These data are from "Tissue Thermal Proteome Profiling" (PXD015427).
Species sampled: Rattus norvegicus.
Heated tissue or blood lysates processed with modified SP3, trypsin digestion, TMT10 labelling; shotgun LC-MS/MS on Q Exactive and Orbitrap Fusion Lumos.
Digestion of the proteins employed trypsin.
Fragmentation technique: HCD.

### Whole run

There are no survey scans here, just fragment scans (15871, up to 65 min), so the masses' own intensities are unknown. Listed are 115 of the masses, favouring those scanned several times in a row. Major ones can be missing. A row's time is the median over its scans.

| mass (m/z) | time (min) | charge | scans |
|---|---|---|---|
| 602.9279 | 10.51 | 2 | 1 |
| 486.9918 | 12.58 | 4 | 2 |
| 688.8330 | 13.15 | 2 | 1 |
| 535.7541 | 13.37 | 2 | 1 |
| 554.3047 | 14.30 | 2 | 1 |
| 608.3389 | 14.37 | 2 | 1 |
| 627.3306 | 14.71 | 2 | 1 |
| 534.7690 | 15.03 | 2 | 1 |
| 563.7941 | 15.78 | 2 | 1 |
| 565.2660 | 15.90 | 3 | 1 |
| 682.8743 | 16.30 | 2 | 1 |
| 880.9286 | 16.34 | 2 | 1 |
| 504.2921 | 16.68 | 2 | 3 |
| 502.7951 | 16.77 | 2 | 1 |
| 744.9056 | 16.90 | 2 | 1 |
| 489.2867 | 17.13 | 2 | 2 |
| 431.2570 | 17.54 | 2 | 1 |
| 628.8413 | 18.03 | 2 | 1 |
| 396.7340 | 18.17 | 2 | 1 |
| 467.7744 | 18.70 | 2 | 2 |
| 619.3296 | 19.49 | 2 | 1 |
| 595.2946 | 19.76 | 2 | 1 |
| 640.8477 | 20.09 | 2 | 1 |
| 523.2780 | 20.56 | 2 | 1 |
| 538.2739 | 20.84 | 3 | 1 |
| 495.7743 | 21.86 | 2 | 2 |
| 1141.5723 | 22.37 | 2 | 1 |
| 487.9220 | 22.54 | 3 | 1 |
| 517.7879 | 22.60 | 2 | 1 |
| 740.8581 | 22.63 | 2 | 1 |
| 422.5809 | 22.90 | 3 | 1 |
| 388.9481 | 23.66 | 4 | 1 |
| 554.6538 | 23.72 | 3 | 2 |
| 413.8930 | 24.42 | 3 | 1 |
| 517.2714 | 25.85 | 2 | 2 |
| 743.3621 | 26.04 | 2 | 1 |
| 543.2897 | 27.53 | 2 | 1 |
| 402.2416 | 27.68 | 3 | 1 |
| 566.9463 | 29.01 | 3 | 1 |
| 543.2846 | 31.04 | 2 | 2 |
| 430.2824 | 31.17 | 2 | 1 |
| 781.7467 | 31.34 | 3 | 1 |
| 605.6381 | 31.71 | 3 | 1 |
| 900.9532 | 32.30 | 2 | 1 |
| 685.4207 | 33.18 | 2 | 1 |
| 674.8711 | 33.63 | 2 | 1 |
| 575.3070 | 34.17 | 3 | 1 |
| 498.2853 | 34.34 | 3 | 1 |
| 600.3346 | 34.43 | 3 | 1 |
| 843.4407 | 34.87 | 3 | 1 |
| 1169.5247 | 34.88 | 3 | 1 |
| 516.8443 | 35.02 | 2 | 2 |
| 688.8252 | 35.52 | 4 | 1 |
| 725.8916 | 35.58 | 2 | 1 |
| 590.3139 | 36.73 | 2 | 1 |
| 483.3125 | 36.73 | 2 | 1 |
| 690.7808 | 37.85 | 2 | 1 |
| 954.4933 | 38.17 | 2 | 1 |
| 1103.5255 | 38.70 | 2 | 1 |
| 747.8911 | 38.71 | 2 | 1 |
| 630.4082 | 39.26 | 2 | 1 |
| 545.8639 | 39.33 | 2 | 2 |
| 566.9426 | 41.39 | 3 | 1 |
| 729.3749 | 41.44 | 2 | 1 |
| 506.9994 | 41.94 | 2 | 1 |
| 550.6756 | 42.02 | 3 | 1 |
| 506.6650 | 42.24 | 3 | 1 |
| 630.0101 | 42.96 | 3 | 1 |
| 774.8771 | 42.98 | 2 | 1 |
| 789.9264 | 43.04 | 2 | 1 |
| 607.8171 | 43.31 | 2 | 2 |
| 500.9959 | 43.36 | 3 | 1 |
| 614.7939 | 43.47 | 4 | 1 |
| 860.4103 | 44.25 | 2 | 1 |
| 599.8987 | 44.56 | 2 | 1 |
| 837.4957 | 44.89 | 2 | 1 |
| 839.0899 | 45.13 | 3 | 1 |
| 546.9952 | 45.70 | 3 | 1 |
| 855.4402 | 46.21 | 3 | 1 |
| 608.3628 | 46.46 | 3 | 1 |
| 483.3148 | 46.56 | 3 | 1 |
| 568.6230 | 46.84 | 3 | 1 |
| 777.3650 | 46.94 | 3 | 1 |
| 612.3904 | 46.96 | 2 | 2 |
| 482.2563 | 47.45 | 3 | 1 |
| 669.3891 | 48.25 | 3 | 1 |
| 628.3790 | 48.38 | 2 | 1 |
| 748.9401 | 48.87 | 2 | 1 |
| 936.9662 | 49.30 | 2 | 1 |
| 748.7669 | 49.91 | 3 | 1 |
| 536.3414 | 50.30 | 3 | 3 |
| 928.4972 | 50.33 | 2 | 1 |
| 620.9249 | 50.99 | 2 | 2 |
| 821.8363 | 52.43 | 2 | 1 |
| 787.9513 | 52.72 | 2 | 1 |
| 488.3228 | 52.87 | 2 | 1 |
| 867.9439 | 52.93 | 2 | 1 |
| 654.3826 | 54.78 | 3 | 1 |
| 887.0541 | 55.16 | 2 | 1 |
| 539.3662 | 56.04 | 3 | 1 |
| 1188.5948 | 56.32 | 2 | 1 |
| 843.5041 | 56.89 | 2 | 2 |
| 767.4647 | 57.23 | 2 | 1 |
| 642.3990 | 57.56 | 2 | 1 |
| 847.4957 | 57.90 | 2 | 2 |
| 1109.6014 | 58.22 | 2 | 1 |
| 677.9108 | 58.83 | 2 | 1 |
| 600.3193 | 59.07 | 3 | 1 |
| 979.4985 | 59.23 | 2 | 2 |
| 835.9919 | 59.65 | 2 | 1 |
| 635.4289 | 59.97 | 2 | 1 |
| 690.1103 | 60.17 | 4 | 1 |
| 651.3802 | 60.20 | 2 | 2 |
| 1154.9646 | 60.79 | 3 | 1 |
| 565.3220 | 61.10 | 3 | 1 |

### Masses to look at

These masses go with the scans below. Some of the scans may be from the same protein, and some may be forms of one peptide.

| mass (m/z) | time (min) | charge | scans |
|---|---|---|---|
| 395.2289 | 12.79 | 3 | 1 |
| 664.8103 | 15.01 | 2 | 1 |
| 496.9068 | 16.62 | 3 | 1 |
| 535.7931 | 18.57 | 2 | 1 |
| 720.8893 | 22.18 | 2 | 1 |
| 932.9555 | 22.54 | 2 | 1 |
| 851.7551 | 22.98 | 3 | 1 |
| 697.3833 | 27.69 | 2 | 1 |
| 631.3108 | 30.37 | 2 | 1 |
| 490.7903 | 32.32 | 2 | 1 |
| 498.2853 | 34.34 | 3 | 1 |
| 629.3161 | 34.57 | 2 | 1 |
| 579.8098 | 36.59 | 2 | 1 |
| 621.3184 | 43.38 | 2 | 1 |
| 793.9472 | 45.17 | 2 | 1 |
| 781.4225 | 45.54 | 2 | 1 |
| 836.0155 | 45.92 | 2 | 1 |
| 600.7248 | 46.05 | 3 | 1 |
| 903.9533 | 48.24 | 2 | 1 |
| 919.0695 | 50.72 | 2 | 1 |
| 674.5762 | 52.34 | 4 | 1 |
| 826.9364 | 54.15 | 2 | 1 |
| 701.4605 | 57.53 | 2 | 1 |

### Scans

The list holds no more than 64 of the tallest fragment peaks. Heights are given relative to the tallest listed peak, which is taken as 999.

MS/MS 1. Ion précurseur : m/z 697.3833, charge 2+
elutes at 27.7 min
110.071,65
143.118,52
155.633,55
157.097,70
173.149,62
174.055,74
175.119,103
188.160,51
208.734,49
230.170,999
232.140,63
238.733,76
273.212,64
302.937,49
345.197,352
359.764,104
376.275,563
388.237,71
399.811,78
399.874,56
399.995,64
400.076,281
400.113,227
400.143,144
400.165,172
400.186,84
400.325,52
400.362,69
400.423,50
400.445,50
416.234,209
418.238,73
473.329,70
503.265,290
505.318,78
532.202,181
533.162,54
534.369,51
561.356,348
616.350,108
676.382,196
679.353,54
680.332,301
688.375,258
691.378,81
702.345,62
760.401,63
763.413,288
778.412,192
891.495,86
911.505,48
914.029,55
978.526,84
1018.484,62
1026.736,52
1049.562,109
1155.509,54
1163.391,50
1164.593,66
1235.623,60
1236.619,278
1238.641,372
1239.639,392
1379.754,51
Assignments: 376.275 (y_1+), 505.318 (y_2+), 691.378 (y_4+), 778.412 (y_5+), 891.495 (y_6+), 978.526 (y_7+), 1049.562 (y_8+), 345.197 (b_1+), 416.234 (b_2+), 503.265 (b_3+), 616.350 (b_4+), 760.401 (b_6+), 1018.484 (b_8+), 388.237 (a_2+), 688.375 (parent-H2O++), 230.170 (whole tag)
Candidate peptides:
- (+229.16)-DASLSGEEK(+229.16) (confidence 99%)

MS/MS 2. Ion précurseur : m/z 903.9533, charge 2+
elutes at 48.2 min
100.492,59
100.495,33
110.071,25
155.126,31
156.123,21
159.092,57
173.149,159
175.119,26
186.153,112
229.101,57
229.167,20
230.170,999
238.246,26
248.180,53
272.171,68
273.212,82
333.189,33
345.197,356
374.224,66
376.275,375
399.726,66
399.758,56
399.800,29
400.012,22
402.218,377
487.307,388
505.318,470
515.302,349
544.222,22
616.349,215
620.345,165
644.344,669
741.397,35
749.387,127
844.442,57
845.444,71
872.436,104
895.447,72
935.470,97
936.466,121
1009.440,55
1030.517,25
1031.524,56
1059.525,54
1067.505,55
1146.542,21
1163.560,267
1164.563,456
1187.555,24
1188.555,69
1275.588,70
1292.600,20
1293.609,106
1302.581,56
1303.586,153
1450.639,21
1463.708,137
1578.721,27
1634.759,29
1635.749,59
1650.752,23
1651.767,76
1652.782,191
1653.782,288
Assignments: 376.275 (y_1+), 505.318 (y_2+), 620.345 (y_3+), 749.387 (y_4+), 935.470 (y_5+), 1163.560 (y_7+), 1292.600 (y_8+), 345.197 (b_1+), 402.218 (b_2+), 515.302 (b_3+), 644.344 (b_4+), 741.397 (b_5+), 872.436 (b_6+), 1187.555 (b_8+), 1302.581 (b_9+), 1146.542 (y_7-NH3+), 374.224 (a_2+), 487.307 (a_3+), 616.349 (a_4+), 844.442 (a_6+), 229.101 (internal PM), 544.222 (internal EPMW), 159.092 (W immonium), 230.170 (whole tag)
Candidate peptides:
- (+229.16)-DGIEPMWEDEK(+229.16) (confidence 99%)

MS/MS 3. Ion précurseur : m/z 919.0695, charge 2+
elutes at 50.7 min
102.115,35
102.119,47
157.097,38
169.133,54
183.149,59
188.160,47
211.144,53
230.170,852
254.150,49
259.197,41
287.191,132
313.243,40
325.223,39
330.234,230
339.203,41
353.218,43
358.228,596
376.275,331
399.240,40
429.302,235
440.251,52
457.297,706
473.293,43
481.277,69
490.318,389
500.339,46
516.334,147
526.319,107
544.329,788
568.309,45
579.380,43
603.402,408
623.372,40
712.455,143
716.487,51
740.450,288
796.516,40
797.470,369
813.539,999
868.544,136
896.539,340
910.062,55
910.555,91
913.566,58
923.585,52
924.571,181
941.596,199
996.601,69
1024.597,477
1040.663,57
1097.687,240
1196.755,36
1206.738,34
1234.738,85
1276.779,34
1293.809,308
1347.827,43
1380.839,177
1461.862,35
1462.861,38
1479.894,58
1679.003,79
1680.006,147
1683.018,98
Assignments: 376.275 (y_1+), 490.318 (y_2+), 603.402 (y_3+), 716.487 (y_4+), 813.539 (y_5+), 941.596 (y_6+), 1040.663 (y_7+), 1097.687 (y_8+), 1196.755 (y_9+), 1293.809 (y_10+), 1380.839 (y_11+), 287.191 (b_1+), 358.228 (b_2+), 457.297 (b_3+), 544.329 (b_4+), 740.450 (b_6+), 797.470 (b_7+), 896.539 (b_8+), 1024.597 (b_9+), 1234.738 (b_11+), 1347.827 (b_12+), 1461.862 (b_13+), 473.293 (y_2-NH3+), 796.516 (y_5-NH3+), 924.571 (y_6-NH3+), 1276.779 (y_10-NH3+), 526.319 (b_4-H2O+), 623.372 (b_5-H2O+), 259.197 (a_1+), 330.234 (a_2+), 429.302 (a_3+), 516.334 (a_4+), 712.455 (a_6+), 868.544 (a_8+), 996.601 (a_9+), 1206.738 (a_11+), 910.062 (parent-H2O++), 910.555 (parent-NH3++), 157.097 (internal VG), 183.149 (internal PI-CO), 211.144 (internal PI), 254.150 (internal PVG), 339.203 (internal QPI), 353.218 (internal PVGV), 481.277 (internal PVGVQ), 230.170 (whole tag), 1462.861 (b_13+ M+1)
Candidate peptides:
- (+229.16)-GAVSPVGVQPILNK(+229.16) (confidence 99%)

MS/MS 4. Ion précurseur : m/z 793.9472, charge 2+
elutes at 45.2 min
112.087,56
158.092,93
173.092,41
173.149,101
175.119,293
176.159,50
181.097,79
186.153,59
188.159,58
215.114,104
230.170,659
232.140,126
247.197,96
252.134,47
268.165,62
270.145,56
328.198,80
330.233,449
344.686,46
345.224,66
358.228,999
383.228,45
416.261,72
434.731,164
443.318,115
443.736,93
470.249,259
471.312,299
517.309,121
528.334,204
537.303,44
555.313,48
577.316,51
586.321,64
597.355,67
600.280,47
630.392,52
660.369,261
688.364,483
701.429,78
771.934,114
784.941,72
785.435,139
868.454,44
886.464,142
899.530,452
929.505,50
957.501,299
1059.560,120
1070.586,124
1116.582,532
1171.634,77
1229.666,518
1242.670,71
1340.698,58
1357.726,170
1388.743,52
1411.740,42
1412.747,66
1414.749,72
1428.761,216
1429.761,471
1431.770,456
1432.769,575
Assignments: 175.119 (y_1+), 232.140 (y_2+), 345.224 (y_3+), 416.261 (y_4+), 517.309 (y_5+), 630.392 (y_6+), 701.429 (y_7+), 899.530 (y_9+), 1059.560 (y_10+), 1116.582 (y_11+), 1229.666 (y_12+), 358.228 (b_1+), 471.312 (b_2+), 528.334 (b_3+), 688.364 (b_4+), 886.464 (b_6+), 957.501 (b_7+), 1070.586 (b_8+), 1171.634 (b_9+), 1242.670 (b_10+), 158.092 (y_1-NH3+), 215.114 (y_2-NH3+), 328.198 (y_3-NH3+), 868.454 (b_6-H2O+), 330.233 (a_1+), 443.318 (a_2+), 660.369 (a_4+), 929.505 (a_7+), 784.941 (parent-H2O++), 785.435 (parent-NH3++), 173.092 (internal TA), 252.134 (internal PTA-H2O), 270.145 (internal PTA), 383.228 (internal PTAI), 555.313 (internal PTAITA), 112.087 (R-NH3 immonium), 230.170 (whole tag)
Candidate peptides:
- (+229.16)-QLGC(+57.02)PTAITAIGR (confidence 99%)

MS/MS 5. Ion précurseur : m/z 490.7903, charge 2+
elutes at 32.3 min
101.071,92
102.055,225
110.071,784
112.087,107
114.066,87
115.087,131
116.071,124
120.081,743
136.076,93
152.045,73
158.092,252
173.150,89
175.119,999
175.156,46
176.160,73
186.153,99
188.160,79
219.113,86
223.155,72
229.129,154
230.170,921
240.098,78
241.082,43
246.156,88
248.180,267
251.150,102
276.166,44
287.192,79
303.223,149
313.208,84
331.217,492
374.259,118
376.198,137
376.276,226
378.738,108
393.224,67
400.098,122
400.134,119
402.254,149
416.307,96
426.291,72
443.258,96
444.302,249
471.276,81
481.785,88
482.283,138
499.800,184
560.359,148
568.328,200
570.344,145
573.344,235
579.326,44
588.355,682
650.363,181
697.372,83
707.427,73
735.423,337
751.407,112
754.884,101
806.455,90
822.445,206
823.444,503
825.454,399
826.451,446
Assignments: 175.119 (y_1+), 246.156 (y_2+), 393.224 (y_3+), 579.326 (y_5+), 650.363 (y_6+), 331.217 (b_1+), 402.254 (b_2+), 588.355 (b_4+), 735.423 (b_5+), 806.455 (b_6+), 158.092 (y_1-NH3+), 229.129 (y_2-NH3+), 376.198 (y_3-NH3+), 471.276 (b_3-H2O+), 570.344 (b_4-H2O+), 303.223 (a_1+), 374.259 (a_2+), 560.359 (a_4+), 707.427 (a_5+), 481.785 (parent-H2O++), 219.113 (internal FA), 112.087 (R-NH3 immonium), 120.081 (F immonium), 230.170 (whole tag)
Candidate peptides:
- (+229.16)-TASVFAR (confidence 90%)

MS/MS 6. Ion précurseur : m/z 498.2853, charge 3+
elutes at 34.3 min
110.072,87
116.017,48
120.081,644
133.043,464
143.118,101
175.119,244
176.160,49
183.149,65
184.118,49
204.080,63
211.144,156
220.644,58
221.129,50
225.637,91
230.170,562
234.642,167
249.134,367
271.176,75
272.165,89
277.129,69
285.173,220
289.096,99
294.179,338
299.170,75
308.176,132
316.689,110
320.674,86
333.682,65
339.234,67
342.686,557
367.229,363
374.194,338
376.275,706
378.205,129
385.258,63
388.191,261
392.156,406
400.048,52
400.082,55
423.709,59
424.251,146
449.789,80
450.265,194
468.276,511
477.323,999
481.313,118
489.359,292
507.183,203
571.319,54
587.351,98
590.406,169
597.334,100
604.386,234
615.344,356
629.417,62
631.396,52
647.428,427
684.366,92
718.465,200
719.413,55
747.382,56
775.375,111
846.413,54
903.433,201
Assignments: 376.275 (y_1+), 477.323 (y_2+), 590.406 (y_3+), 647.428 (y_4+), 718.465 (y_5+), 367.229 (b_1+), 184.118 (b_1++), 468.276 (b_2+), 234.642 (b_2++), 615.344 (b_3+), 308.176 (b_3++), 775.375 (b_4+), 388.191 (b_4++), 846.413 (b_5+), 423.709 (b_5++), 903.433 (b_6+), 629.417 (y_4-H2O+), 450.265 (b_2-H2O+), 225.637 (b_2-H2O++), 597.334 (b_3-H2O+), 299.170 (b_3-H2O++), 339.234 (a_1+), 587.351 (a_3+), 747.382 (a_4+), 289.096 (internal C(+57.02)AG), 110.072 (H immonium), 120.081 (F immonium), 133.043 (C(cam) immonium), 230.170 (whole tag)
Candidate peptides:
- (+229.16)-HTFC(+57.02)AGLTK(+229.16) (confidence 99%)

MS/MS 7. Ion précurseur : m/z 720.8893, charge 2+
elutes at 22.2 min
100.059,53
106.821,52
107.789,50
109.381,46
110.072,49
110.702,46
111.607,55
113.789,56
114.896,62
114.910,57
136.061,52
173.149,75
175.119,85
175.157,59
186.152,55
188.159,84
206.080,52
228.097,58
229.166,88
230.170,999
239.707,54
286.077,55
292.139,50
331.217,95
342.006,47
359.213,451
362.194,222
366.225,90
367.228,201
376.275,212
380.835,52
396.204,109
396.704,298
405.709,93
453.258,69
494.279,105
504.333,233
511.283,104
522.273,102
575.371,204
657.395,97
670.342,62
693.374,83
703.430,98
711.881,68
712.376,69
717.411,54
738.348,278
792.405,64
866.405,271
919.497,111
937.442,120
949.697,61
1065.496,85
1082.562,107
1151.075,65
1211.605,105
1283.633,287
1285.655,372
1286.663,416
Assignments: 376.275 (y_1+), 504.333 (y_2+), 575.371 (y_3+), 703.430 (y_4+), 919.497 (y_6+), 1082.562 (y_7+), 359.213 (b_1+), 522.273 (b_2+), 738.348 (b_4+), 866.405 (b_5+), 937.442 (b_6+), 1065.496 (b_7+), 331.217 (a_1+), 494.279 (a_2+), 711.881 (parent-H2O++), 712.376 (parent-NH3++), 230.170 (whole tag)
Candidate peptides:
- (+229.16)-EYSEQAQK(+229.16) (confidence 99%)

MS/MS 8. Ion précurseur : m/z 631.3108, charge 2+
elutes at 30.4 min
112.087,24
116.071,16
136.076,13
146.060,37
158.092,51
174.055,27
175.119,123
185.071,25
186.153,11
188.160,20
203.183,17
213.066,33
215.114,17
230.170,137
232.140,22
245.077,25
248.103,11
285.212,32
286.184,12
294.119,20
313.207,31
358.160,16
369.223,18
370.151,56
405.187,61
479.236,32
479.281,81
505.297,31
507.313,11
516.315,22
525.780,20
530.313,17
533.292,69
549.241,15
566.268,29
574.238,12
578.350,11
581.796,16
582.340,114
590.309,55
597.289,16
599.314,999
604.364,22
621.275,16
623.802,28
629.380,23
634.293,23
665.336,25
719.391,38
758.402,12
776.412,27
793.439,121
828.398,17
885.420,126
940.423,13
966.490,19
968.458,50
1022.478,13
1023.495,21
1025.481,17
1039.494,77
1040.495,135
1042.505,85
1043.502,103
Assignments: 175.119 (y_1+), 232.140 (y_2+), 479.236 (y_4+), 566.268 (y_5+), 665.336 (y_6+), 828.398 (y_7+), 885.420 (y_8+), 597.289 (b_3+), 158.092 (y_1-NH3+), 215.114 (y_2-NH3+), 405.187 (y_3-NH3+), 549.241 (y_5-NH3+), 533.292 (b_3-CH4SO+), 719.391 (b_5-CH4SO+), 776.412 (b_6-CH4SO+), 966.490 (b_7-CH4SO+), 599.314 (parent-CH4SO++), 112.087 (R-NH3 immonium), 136.076 (Y immonium), 230.170 (whole tag)
Candidate peptides:
- (+229.16)-M(+15.99)GYVSGW(+3.99)GR (confidence 90%)

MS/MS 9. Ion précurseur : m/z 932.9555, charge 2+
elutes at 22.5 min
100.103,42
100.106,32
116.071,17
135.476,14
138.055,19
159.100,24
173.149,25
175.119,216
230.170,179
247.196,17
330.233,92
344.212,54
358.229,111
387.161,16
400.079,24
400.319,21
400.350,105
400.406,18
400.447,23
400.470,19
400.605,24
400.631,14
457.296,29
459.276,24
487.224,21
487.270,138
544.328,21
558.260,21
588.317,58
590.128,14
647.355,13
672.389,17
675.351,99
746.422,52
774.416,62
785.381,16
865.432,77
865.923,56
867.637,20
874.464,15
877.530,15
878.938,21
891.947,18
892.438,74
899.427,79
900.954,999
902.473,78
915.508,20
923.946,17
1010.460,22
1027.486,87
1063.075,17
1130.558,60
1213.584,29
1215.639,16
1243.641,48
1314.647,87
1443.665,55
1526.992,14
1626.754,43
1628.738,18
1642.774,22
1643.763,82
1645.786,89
Assignments: 175.119 (y_1+), 358.229 (b_1+), 487.270 (b_2+), 588.317 (b_3+), 675.351 (b_4+), 774.416 (b_5+), 902.473 (b_6+), 1130.558 (b_10+), 1243.641 (b_11+), 387.161 (y_3-NH3+), 487.224 (y_4-CH4SO+), 558.260 (y_5-CH4SO+), 899.427 (y_10-CH4SO+), 1027.486 (y_11-CH4SO+), 1213.584 (y_13-CH4SO+), 330.233 (a_1+), 459.276 (a_2+), 647.355 (a_4+), 746.422 (a_5+), 900.954 (parent-CH4SO++), 923.946 (parent-H2O++), 230.170 (whole tag)
Candidate peptides:
- (+229.16)-QETSVQGGGGLAM(+15.99)NDR (confidence 99%)

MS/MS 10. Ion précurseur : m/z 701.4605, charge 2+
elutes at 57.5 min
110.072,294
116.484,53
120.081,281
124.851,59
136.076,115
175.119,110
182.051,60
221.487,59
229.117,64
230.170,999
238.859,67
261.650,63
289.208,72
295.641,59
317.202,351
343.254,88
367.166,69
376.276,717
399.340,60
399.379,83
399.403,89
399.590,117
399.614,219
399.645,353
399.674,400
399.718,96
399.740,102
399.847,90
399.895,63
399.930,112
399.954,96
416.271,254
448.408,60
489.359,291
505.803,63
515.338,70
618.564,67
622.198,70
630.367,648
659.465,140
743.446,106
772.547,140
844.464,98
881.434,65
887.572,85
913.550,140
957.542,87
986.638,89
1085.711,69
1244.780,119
Assignments: 376.276 (y_1+), 489.359 (y_2+), 659.465 (y_4+), 772.547 (y_5+), 887.572 (y_6+), 986.638 (y_7+), 1085.711 (y_8+), 317.202 (b_1+), 416.271 (b_2+), 515.338 (b_3+), 630.367 (b_4+), 743.446 (b_5+), 913.550 (b_7+), 289.208 (a_1+), 230.170 (whole tag)
Candidate peptides:
- (+229.16)-SVVDIGLIK(+229.16) (confidence 99%)

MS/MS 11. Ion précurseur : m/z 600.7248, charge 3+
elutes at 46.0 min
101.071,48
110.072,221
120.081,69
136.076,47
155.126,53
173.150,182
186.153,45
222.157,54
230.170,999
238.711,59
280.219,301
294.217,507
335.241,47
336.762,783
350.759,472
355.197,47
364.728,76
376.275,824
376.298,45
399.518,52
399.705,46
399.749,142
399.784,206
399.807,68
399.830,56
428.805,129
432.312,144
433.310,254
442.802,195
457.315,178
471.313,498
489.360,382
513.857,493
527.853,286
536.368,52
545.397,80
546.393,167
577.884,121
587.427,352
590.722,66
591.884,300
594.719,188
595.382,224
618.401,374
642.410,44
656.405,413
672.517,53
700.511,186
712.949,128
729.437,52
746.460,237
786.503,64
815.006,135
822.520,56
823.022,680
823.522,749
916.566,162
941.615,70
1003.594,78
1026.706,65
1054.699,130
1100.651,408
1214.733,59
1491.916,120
Assignments: 376.275 (y_1+), 489.360 (y_2+), 618.401 (y_3+), 746.460 (y_4+), 916.566 (y_6+), 1003.594 (y_7+), 1100.651 (y_8+), 587.427 (b_1+), 294.217 (b_1++), 700.511 (b_2+), 350.759 (b_2++), 442.802 (b_4++), 941.615 (b_5+), 471.313 (b_5++), 1054.699 (b_6+), 527.853 (b_6++), 591.884 (b_7++), 656.405 (b_8++), 712.949 (b_9++), 729.437 (y_4-NH3+), 364.728 (y_4-H2O++), 672.517 (a_2+), 1026.706 (a_6+), 594.719 (parent-H2O+++), 355.197 (internal IPSG), 101.071 (Q immonium), 230.170 (whole tag)
Candidate peptides:
- (+229.16)-K(+229.16)IPSGLQELK(+229.16) (confidence 99%)

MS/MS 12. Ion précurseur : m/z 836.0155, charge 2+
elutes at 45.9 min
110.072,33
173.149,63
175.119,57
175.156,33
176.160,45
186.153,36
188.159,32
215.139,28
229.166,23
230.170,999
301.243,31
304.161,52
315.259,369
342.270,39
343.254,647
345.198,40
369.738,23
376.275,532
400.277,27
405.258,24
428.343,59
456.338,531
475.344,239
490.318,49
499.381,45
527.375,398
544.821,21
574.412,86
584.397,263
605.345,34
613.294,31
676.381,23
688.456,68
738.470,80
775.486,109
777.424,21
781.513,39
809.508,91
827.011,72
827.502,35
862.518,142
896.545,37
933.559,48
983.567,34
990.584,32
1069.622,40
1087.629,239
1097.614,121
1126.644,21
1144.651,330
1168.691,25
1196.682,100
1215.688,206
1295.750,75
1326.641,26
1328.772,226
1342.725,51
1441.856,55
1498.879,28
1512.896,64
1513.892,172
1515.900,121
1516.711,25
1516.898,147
Assignments: 376.275 (y_1+), 475.344 (y_2+), 574.412 (y_3+), 688.456 (y_4+), 775.486 (y_5+), 862.518 (y_6+), 933.559 (y_7+), 990.584 (y_8+), 1087.629 (y_9+), 1144.651 (y_10+), 1215.688 (y_11+), 1328.772 (y_12+), 343.254 (b_1+), 456.338 (b_2+), 527.375 (b_3+), 584.397 (b_4+), 738.470 (b_6+), 809.508 (b_7+), 896.545 (b_8+), 983.567 (b_9+), 1097.614 (b_10+), 1196.682 (b_11+), 1295.750 (b_12+), 1069.622 (y_9-H2O+), 1126.644 (y_10-H2O+), 315.259 (a_1+), 428.343 (a_2+), 499.381 (a_3+), 781.513 (a_7+), 1168.691 (a_11+), 827.011 (parent-H2O++), 827.502 (parent-NH3++), 230.170 (whole tag)
Candidate peptides:
- (+229.16)-ILAGPGASSNVVK(+229.16) (confidence 99%)

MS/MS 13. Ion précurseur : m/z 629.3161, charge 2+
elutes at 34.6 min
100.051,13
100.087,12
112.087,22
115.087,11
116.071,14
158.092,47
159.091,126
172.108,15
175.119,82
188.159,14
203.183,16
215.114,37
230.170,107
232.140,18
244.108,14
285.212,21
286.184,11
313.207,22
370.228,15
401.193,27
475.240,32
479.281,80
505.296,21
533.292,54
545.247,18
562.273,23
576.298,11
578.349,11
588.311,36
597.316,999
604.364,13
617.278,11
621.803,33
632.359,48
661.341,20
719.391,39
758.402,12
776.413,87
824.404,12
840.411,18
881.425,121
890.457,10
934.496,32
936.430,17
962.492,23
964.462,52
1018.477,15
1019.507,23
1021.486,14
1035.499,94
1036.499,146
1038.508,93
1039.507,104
Compared with scan 8, this peptide measures about 3.99 Da lighter. Recurring here: that scan's y_1+ and y_2+. Shifted by that mass: scan 8's y_4+ to 475.240, y_5+ to 562.273, y_6+ to 661.341, y_7+ to 824.404, y_8+ to 881.425.
Assignments: 175.119 (y_1+), 232.140 (y_2+), 475.240 (y_4+), 562.273 (y_5+), 661.341 (y_6+), 824.404 (y_7+), 881.425 (y_8+), 840.411 (b_6+), 158.092 (y_1-NH3+), 215.114 (y_2-NH3+), 401.193 (y_3-NH3+), 545.247 (y_5-NH3+), 370.228 (b_2-CH4SO+), 533.292 (b_3-CH4SO+), 632.359 (b_4-CH4SO+), 719.391 (b_5-CH4SO+), 776.413 (b_6-CH4SO+), 962.492 (b_7-CH4SO+), 1019.507 (b_8-CH4SO+), 597.316 (parent-CH4SO++), 112.087 (R-NH3 immonium), 159.091 (W immonium), 230.170 (whole tag)
Candidate peptides:
- (+229.16)-M(+15.99)GYVSGWGR (confidence 99%)

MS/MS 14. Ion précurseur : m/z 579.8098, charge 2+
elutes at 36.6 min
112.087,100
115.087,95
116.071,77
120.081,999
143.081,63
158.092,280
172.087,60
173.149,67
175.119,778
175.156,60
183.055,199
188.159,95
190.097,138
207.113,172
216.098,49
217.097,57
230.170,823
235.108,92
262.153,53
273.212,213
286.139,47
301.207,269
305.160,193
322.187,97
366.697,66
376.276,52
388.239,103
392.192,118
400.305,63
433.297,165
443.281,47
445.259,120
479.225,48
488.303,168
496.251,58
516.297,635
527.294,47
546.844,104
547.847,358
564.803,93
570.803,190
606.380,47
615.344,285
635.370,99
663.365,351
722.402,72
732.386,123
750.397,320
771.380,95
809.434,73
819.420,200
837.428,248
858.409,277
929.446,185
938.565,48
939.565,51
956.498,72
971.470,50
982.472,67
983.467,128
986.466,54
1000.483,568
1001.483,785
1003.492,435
Assignments: 175.119 (y_1+), 322.187 (y_2+), 496.251 (y_4+), 771.380 (y_7+), 858.409 (y_8+), 301.207 (b_1+), 388.239 (b_2+), 445.259 (b_3+), 516.297 (b_4+), 663.365 (b_5+), 750.397 (b_6+), 837.428 (b_7+), 158.092 (y_1-NH3+), 305.160 (y_2-NH3+), 392.192 (y_3-NH3+), 479.225 (y_4-NH3+), 732.386 (b_6-H2O+), 819.420 (b_7-H2O+), 273.212 (a_1+), 488.303 (a_4+), 635.370 (a_5+), 722.402 (a_6+), 809.434 (a_7+), 570.803 (parent-H2O++), 207.113 (internal FS-CO), 216.098 (internal SGA), 217.097 (internal FS-H2O), 235.108 (internal FS), 112.087 (R-NH3 immonium), 120.081 (F immonium), 230.170 (whole tag)
Candidate peptides:
- (+229.16)-ASGAFSSFR (confidence 99%)

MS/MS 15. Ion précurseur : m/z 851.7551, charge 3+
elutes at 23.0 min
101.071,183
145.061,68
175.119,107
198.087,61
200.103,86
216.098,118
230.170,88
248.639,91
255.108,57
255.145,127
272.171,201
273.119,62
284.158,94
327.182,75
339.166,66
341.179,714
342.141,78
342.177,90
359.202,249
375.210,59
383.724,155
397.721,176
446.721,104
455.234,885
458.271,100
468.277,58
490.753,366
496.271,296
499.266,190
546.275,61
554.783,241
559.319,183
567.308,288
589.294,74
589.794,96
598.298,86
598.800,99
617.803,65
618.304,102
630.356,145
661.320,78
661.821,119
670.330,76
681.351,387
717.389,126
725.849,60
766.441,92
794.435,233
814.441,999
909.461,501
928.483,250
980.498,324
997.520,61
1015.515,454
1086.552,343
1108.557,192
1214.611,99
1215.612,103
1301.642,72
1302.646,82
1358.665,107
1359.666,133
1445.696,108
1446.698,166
Assignments: 175.119 (y_1+), 272.171 (y_2+), 359.202 (y_3+), 458.271 (y_4+), 559.319 (y_5+), 630.356 (y_6+), 717.389 (y_7+), 814.441 (y_8+), 928.483 (y_9+), 1015.515 (y_10+), 1086.552 (y_11+), 1214.611 (y_12+), 1301.642 (y_13+), 1358.665 (y_14+), 1445.696 (y_15+), 496.271 (b_2+), 248.639 (b_2++), 567.308 (b_3+), 284.158 (b_3++), 681.351 (b_4+), 341.179 (b_4++), 794.435 (b_5+), 397.721 (b_5++), 909.461 (b_6+), 455.234 (b_6++), 980.498 (b_7+), 490.753 (b_7++), 1108.557 (b_8+), 554.783 (b_8++), 598.298 (b_9++), 670.330 (b_11++), 255.145 (y_2-NH3+), 342.177 (y_3-NH3+), 598.800 (y_12-H2O++), 446.721 (b_6-NH3++), 589.294 (b_9-H2O++), 617.803 (b_10-H2O++), 661.320 (b_11-H2O++), 468.277 (a_2+), 766.441 (a_5+), 145.061 (internal SG), 198.087 (internal QS-H2O), 200.103 (internal AQ), 216.098 (internal QS), 255.108 (internal QSG-H2O), 273.119 (internal QSG), 101.071 (Q immonium), 230.170 (whole tag), 589.794 (b_9-H2O++ M+1), 661.821 (b_11-H2O++ M+1), 1215.612 (y_12+ M+1), 1302.646 (y_13+ M+1), 1359.666 (y_14+ M+1), 1446.698 (y_15+ M+1)
Candidate peptides:
- (+229.16)-EHANIDAQSGSQASNPSATVSPR (confidence 99%)

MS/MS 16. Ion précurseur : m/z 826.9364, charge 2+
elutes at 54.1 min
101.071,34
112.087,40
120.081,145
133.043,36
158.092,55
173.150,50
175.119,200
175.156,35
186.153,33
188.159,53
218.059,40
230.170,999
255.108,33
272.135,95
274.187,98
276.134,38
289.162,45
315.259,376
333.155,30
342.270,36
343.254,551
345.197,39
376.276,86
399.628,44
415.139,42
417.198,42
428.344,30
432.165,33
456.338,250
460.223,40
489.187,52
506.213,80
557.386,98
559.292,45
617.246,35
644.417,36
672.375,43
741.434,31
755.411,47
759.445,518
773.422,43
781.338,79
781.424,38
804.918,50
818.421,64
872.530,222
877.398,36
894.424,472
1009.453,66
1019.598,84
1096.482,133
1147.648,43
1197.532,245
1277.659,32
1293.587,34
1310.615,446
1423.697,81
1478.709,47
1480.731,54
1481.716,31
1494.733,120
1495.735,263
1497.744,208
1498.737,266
Assignments: 175.119 (y_1+), 289.162 (y_2+), 506.213 (y_4+), 781.338 (y_6+), 894.424 (y_7+), 1009.453 (y_8+), 1096.482 (y_9+), 1197.532 (y_10+), 1310.615 (y_11+), 343.254 (b_1+), 456.338 (b_2+), 557.386 (b_3+), 644.417 (b_4+), 759.445 (b_5+), 872.530 (b_6+), 1019.598 (b_7+), 1147.648 (b_8+), 158.092 (y_1-NH3+), 272.135 (y_2-NH3+), 432.165 (y_3-NH3+), 489.187 (y_4-NH3+), 617.246 (y_5-NH3+), 877.398 (y_7-NH3+), 1293.587 (y_11-NH3+), 741.434 (b_5-H2O+), 315.259 (a_1+), 428.344 (a_2+), 818.421 (parent-NH3++), 218.059 (internal GC(+57.02)), 276.134 (internal FQ), 333.155 (internal FQG), 417.198 (internal LTSD), 101.071 (Q immonium), 112.087 (R-NH3 immonium), 120.081 (F immonium), 133.043 (C(cam) immonium), 230.170 (whole tag)
Candidate peptides:
- (+229.16)-ILTSDIFQGC(+57.02)NR (confidence 99%)

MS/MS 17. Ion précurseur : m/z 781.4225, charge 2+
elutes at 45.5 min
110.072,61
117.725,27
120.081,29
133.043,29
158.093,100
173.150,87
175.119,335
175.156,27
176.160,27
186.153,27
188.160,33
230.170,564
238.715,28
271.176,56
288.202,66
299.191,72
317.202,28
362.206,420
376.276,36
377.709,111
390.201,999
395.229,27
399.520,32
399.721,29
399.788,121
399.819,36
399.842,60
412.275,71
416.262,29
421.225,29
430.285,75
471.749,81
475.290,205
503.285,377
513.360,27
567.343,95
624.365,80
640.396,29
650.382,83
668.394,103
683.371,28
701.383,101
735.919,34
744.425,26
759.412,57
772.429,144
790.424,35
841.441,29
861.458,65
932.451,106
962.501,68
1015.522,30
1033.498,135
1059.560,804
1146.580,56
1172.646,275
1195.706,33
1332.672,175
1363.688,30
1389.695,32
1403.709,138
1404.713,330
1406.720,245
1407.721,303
Assignments: 175.119 (y_1+), 288.202 (y_2+), 416.262 (y_3+), 790.424 (y_6+), 861.458 (y_7+), 962.501 (y_8+), 1059.560 (y_9+), 1172.646 (y_10+), 390.201 (b_1+), 503.285 (b_2+), 701.383 (b_4+), 772.429 (b_5+), 932.451 (b_6+), 1033.498 (b_7+), 1146.580 (b_8+), 158.093 (y_1-NH3+), 271.176 (y_2-NH3+), 683.371 (b_4-H2O+), 362.206 (a_1+), 475.290 (a_2+), 744.425 (a_5+), 133.043 (C(cam) immonium), 230.170 (whole tag)
Candidate peptides:
- (+229.16)-C(+57.02)LPTAC(+57.02)TIQLR (confidence 99%)

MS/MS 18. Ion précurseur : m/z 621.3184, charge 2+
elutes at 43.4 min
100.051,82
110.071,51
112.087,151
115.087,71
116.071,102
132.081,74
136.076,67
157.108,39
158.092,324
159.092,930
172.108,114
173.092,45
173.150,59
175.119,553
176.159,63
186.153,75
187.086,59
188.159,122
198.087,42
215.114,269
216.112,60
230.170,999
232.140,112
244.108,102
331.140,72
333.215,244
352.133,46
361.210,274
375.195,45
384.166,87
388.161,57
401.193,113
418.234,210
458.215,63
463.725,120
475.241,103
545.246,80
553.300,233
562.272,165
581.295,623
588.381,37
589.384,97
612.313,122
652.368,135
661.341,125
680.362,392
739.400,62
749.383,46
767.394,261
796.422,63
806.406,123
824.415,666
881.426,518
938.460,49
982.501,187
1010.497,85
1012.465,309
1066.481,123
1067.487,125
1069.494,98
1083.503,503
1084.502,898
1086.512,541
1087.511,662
Relative to scan 13, this peptide measures about 16.00 Da lighter. Shared peaks include scan 13's y_1+, y_2+, y_4+, y_5+, y_6+ and y_8+. Shifted by that mass: that scan's b_6+ to 824.415.
Assignments: 175.119 (y_1+), 232.140 (y_2+), 475.241 (y_4+), 562.272 (y_5+), 661.341 (y_6+), 881.426 (y_8+), 361.210 (b_1+), 418.234 (b_2+), 581.295 (b_3+), 680.362 (b_4+), 767.394 (b_5+), 824.415 (b_6+), 1010.497 (b_7+), 157.108 (y_1-H2O+), 158.092 (y_1-NH3+), 215.114 (y_2-NH3+), 401.193 (y_3-NH3+), 458.215 (y_4-NH3+), 545.246 (y_5-NH3+), 749.383 (b_5-H2O+), 806.406 (b_6-H2O+), 333.215 (a_1+), 553.300 (a_3+), 652.368 (a_4+), 739.400 (a_5+), 796.422 (a_6+), 982.501 (a_7+), 612.313 (parent-H2O++), 216.112 (internal GW-CO), 244.108 (internal GW), 331.140 (internal SGW), 388.161 (internal SGWG), 112.087 (R-NH3 immonium), 136.076 (Y immonium), 159.092 (W immonium), 230.170 (whole tag)
Candidate peptides:
- (+229.16)-MGYVSGWGR (confidence 99%)

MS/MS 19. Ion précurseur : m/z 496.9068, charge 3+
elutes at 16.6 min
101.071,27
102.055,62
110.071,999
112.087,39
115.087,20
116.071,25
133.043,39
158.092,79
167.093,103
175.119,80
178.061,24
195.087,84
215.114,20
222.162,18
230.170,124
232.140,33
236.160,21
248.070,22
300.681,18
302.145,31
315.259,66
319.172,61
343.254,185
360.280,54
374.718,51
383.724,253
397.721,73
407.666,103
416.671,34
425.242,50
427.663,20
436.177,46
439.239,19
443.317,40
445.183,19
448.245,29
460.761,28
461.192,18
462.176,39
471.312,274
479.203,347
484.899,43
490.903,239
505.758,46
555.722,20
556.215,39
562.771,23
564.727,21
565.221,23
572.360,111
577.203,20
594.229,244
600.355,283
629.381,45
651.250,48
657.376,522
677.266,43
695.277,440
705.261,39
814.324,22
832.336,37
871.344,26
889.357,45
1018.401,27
Assignments: 175.119 (y_1+), 232.140 (y_2+), 319.172 (y_3+), 479.203 (y_4+), 594.229 (y_5+), 695.277 (y_6+), 832.336 (y_7+), 416.671 (y_7++), 889.357 (y_8+), 445.183 (y_8++), 1018.401 (y_9+), 343.254 (b_1+), 471.312 (b_2+), 600.355 (b_3+), 657.376 (b_4+), 397.721 (b_5++), 448.245 (b_6++), 505.758 (b_7++), 158.092 (y_1-NH3+), 215.114 (y_2-NH3+), 302.145 (y_3-NH3+), 461.192 (y_4-H2O+), 462.176 (y_4-NH3+), 577.203 (y_5-NH3+), 677.266 (y_6-H2O+), 814.324 (y_7-H2O+), 407.666 (y_7-H2O++), 871.344 (y_8-H2O+), 436.177 (y_8-H2O++), 564.727 (y_10-H2O++), 565.221 (y_10-NH3++), 439.239 (b_6-H2O++), 315.259 (a_1+), 443.317 (a_2+), 572.360 (a_3+), 629.381 (a_4+), 490.903 (parent-H2O+++), 167.093 (internal GH-CO), 195.087 (internal GH), 248.070 (internal C(+57.02)S), 101.071 (Q immonium), 102.055 (E immonium), 110.071 (H immonium), 112.087 (R-NH3 immonium), 133.043 (C(cam) immonium), 230.170 (whole tag)
Candidate peptides:
- (+229.16)-LQEGHTDC(+57.02)SGR (confidence 99%)

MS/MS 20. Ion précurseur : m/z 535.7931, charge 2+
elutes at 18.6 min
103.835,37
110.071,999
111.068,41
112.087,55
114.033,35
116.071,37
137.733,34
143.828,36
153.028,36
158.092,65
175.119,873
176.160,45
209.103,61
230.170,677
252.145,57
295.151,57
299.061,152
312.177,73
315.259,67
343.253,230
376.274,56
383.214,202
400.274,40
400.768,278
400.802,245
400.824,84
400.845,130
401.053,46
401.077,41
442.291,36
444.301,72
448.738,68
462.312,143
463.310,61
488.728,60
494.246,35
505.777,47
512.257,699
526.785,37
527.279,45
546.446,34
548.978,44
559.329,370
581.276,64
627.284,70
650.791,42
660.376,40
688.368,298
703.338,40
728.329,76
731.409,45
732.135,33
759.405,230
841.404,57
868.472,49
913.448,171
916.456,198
Assignments: 175.119 (y_1+), 312.177 (y_2+), 383.214 (y_3+), 512.257 (y_4+), 627.284 (y_5+), 728.329 (y_6+), 343.253 (b_1+), 444.301 (b_2+), 559.329 (b_3+), 688.368 (b_4+), 759.405 (b_5+), 448.738 (b_6++), 158.092 (y_1-NH3+), 295.151 (y_2-NH3+), 494.246 (y_4-H2O+), 315.259 (a_1+), 660.376 (a_4+), 731.409 (a_5+), 526.785 (parent-H2O++), 527.279 (parent-NH3++), 209.103 (internal AH), 110.071 (H immonium), 112.087 (R-NH3 immonium), 230.170 (whole tag)
Candidate peptides:
- (+229.16)-LTN(+0.98)EAHR (confidence 99%)

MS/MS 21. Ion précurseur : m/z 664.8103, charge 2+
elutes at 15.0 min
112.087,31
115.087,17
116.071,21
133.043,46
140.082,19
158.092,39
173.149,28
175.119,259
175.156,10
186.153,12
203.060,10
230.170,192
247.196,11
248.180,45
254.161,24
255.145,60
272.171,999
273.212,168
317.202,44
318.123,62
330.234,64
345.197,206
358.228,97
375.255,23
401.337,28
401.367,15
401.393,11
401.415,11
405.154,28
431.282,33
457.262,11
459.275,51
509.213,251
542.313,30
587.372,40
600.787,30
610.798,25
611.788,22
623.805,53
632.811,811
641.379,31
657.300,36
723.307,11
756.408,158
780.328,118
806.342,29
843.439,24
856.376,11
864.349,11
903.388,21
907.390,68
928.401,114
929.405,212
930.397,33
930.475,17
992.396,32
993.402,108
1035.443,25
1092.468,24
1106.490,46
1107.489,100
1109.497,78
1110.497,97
Assignments: 175.119 (y_1+), 509.213 (y_4+), 723.307 (y_6+), 358.228 (b_1+), 459.275 (b_2+), 158.092 (y_1-NH3+), 318.123 (y_2-NH3+), 405.154 (y_3-NH3+), 806.342 (y_7-CH4SO+), 907.390 (y_8-CH4SO+), 542.313 (b_3-CH4SO+), 641.379 (b_4-CH4SO+), 756.408 (b_5-CH4SO+), 843.439 (b_6-CH4SO+), 930.475 (b_7-CH4SO+), 330.234 (a_1+), 431.282 (a_2+), 632.811 (parent-CH4SO++), 112.087 (R-NH3 immonium), 133.043 (C(cam) immonium), 230.170 (whole tag)
Candidate peptides:
- (+229.16)-QTM(+15.99)VDSSC(+57.02)R (confidence 99%)

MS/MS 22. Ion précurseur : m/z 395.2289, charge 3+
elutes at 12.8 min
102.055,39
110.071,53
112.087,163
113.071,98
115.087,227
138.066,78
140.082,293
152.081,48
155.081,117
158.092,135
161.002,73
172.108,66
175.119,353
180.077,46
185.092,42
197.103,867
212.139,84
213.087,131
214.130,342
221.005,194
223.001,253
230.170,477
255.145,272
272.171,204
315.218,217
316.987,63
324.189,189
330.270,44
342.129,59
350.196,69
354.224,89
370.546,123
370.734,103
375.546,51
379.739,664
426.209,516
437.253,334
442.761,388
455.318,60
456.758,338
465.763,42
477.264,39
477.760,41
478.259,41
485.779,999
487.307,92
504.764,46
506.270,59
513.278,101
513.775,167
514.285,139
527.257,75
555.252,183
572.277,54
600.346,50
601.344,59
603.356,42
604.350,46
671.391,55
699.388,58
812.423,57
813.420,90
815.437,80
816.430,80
Assignments: 175.119 (y_1+), 272.171 (y_2+), 315.218 (y_3++), 379.739 (y_4++), 437.253 (y_5++), 485.779 (y_6++), 324.189 (y_6+++), 214.130 (b_2+), 426.209 (b_4+), 555.252 (b_5+), 456.758 (b_6++), 158.092 (y_1-NH3+), 255.145 (y_2-NH3+), 370.734 (y_4-H2O++), 477.264 (y_6-NH3++), 197.103 (b_2-NH3+), 527.257 (a_5+), 185.092 (internal PD-CO), 213.087 (internal PD), 342.129 (internal PDE), 455.318 (internal K(+229.16)P), 487.307 (internal EK(+229.16)), 699.388 (internal PDEK(+229.16)), 102.055 (E immonium), 112.087 (R-NH3 immonium), 230.170 (whole tag)
Candidate peptides:
- GRPDEK(+229.16)PR (confidence 99%)

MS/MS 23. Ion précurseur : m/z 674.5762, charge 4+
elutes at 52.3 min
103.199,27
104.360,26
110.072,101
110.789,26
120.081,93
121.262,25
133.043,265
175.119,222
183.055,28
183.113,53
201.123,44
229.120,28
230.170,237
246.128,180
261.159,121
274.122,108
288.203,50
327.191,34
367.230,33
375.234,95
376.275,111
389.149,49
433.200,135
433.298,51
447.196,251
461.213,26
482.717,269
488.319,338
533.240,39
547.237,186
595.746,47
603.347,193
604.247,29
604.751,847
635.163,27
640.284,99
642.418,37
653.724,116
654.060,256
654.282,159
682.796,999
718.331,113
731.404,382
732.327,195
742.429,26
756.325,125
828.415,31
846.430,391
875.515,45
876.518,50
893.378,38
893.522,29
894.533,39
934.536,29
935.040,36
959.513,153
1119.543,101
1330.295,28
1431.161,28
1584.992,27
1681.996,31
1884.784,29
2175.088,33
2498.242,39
Assignments: 175.119 (y_1+), 288.203 (y_2+), 375.234 (y_3+), 488.319 (y_4+), 603.347 (y_5+), 731.404 (y_7+), 846.430 (y_8+), 959.513 (y_9+), 1119.543 (y_10+), 367.230 (b_1+), 756.325 (b_4+), 893.378 (b_5+), 447.196 (b_5++), 482.717 (b_6++), 547.237 (b_7++), 604.751 (b_8++), 654.282 (b_9++), 682.796 (b_10++), 732.327 (b_11++), 828.415 (y_8-H2O+), 595.746 (b_8-H2O++), 183.113 (internal LS-H2O), 201.123 (internal LS), 229.120 (internal LD), 246.128 (internal IC(+57.02)-CO), 274.122 (internal IC(+57.02)), 389.149 (internal C(+57.02)LD), 110.072 (H immonium), 133.043 (C(cam) immonium), 230.170 (whole tag)
Candidate peptides:
- (+229.16)-HNC(+57.02)DHAEDVGVIC(+57.02)LDGADLSLR (confidence 99%)

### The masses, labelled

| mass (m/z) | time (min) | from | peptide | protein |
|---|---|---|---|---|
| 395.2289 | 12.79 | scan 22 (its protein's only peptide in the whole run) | GRPDEK(+229.16)PR | Hdgfl2 (rests on one peptide) |
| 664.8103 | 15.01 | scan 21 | (+229.16)-QTM(+15.99)VDSSC(+57.02)R | Vwf |
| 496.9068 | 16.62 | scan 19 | (+229.16)-LQEGHTDC(+57.02)SGR | Cd163 |
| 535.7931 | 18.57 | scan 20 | (+229.16)-LTN(+0.98)EAHR | Cd163 |
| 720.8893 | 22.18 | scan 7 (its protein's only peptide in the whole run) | (+229.16)-EYSEQAQK(+229.16) | Sema4c (rests on one peptide) |
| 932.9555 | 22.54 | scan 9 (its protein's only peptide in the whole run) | (+229.16)-QETSVQGGGGLAM(+15.99)NDR | Lemd3 (rests on one peptide) |
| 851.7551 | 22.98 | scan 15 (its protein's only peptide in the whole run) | (+229.16)-EHANIDAQSGSQASNPSATVSPR | Sirt2 (rests on one peptide) |
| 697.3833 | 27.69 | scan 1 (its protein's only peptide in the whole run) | (+229.16)-DASLSGEEK(+229.16) | Tmco3 (rests on one peptide) |
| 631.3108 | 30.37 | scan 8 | (+229.16)-M(+15.99)GYVSGW(+3.99)GR | Hp |
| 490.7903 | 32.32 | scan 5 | (+229.16)-TASVFAR | Vwf |
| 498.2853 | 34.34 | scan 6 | (+229.16)-HTFC(+57.02)AGLTK(+229.16) | Hp |
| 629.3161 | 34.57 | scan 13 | (+229.16)-M(+15.99)GYVSGWGR | Hp |
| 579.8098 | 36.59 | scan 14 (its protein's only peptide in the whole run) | (+229.16)-ASGAFSSFR | Lgals3bp (rests on one peptide) |
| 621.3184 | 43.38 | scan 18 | (+229.16)-MGYVSGWGR | Hp |
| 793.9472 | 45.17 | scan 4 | (+229.16)-QLGC(+57.02)PTAITAIGR | Cd163 |
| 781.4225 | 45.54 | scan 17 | (+229.16)-C(+57.02)LPTAC(+57.02)TIQLR | Vwf |
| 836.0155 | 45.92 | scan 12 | (+229.16)-ILAGPGASSNVVK(+229.16) | Vwf |
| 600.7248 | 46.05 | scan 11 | (+229.16)-K(+229.16)IPSGLQELK(+229.16) | Aspn |
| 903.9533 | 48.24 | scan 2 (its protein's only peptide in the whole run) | (+229.16)-DGIEPMWEDEK(+229.16) | Eif4e (rests on one peptide) |
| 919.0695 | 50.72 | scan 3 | (+229.16)-GAVSPVGVQPILNK(+229.16) | Hp |
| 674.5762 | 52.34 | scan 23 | (+229.16)-HNC(+57.02)DHAEDVGVIC(+57.02)LDGADLSLR | Cd163 |
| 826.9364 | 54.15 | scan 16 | (+229.16)-ILTSDIFQGC(+57.02)NR | Vwf |
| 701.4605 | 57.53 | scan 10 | (+229.16)-SVVDIGLIK(+229.16) | Hp |

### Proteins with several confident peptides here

- Scans 3, 6, 8, 10, 13 and 18: 4 peptides of Haptoglobin (Hp, P06866). These scans cover residues 184-192, 219-227 and 264-286 of its 347 residues.
- Scans 4, 19, 20 and 23: 4 peptides of Scavenger receptor cysteine-rich type 1 protein M130 (Cd163, A0A0G2JVY2). These scans cover residues 245-266, 305-317, 828-834 and 933-943 of its 1151 residues.
- Scans 5, 12, 16, 17 and 21: 5 peptides of von Willebrand factor (Vwf, F1M957). These scans cover residues 230-236, 1053-1073, 1838-1850 and 2643-2653 of its 2812 residues.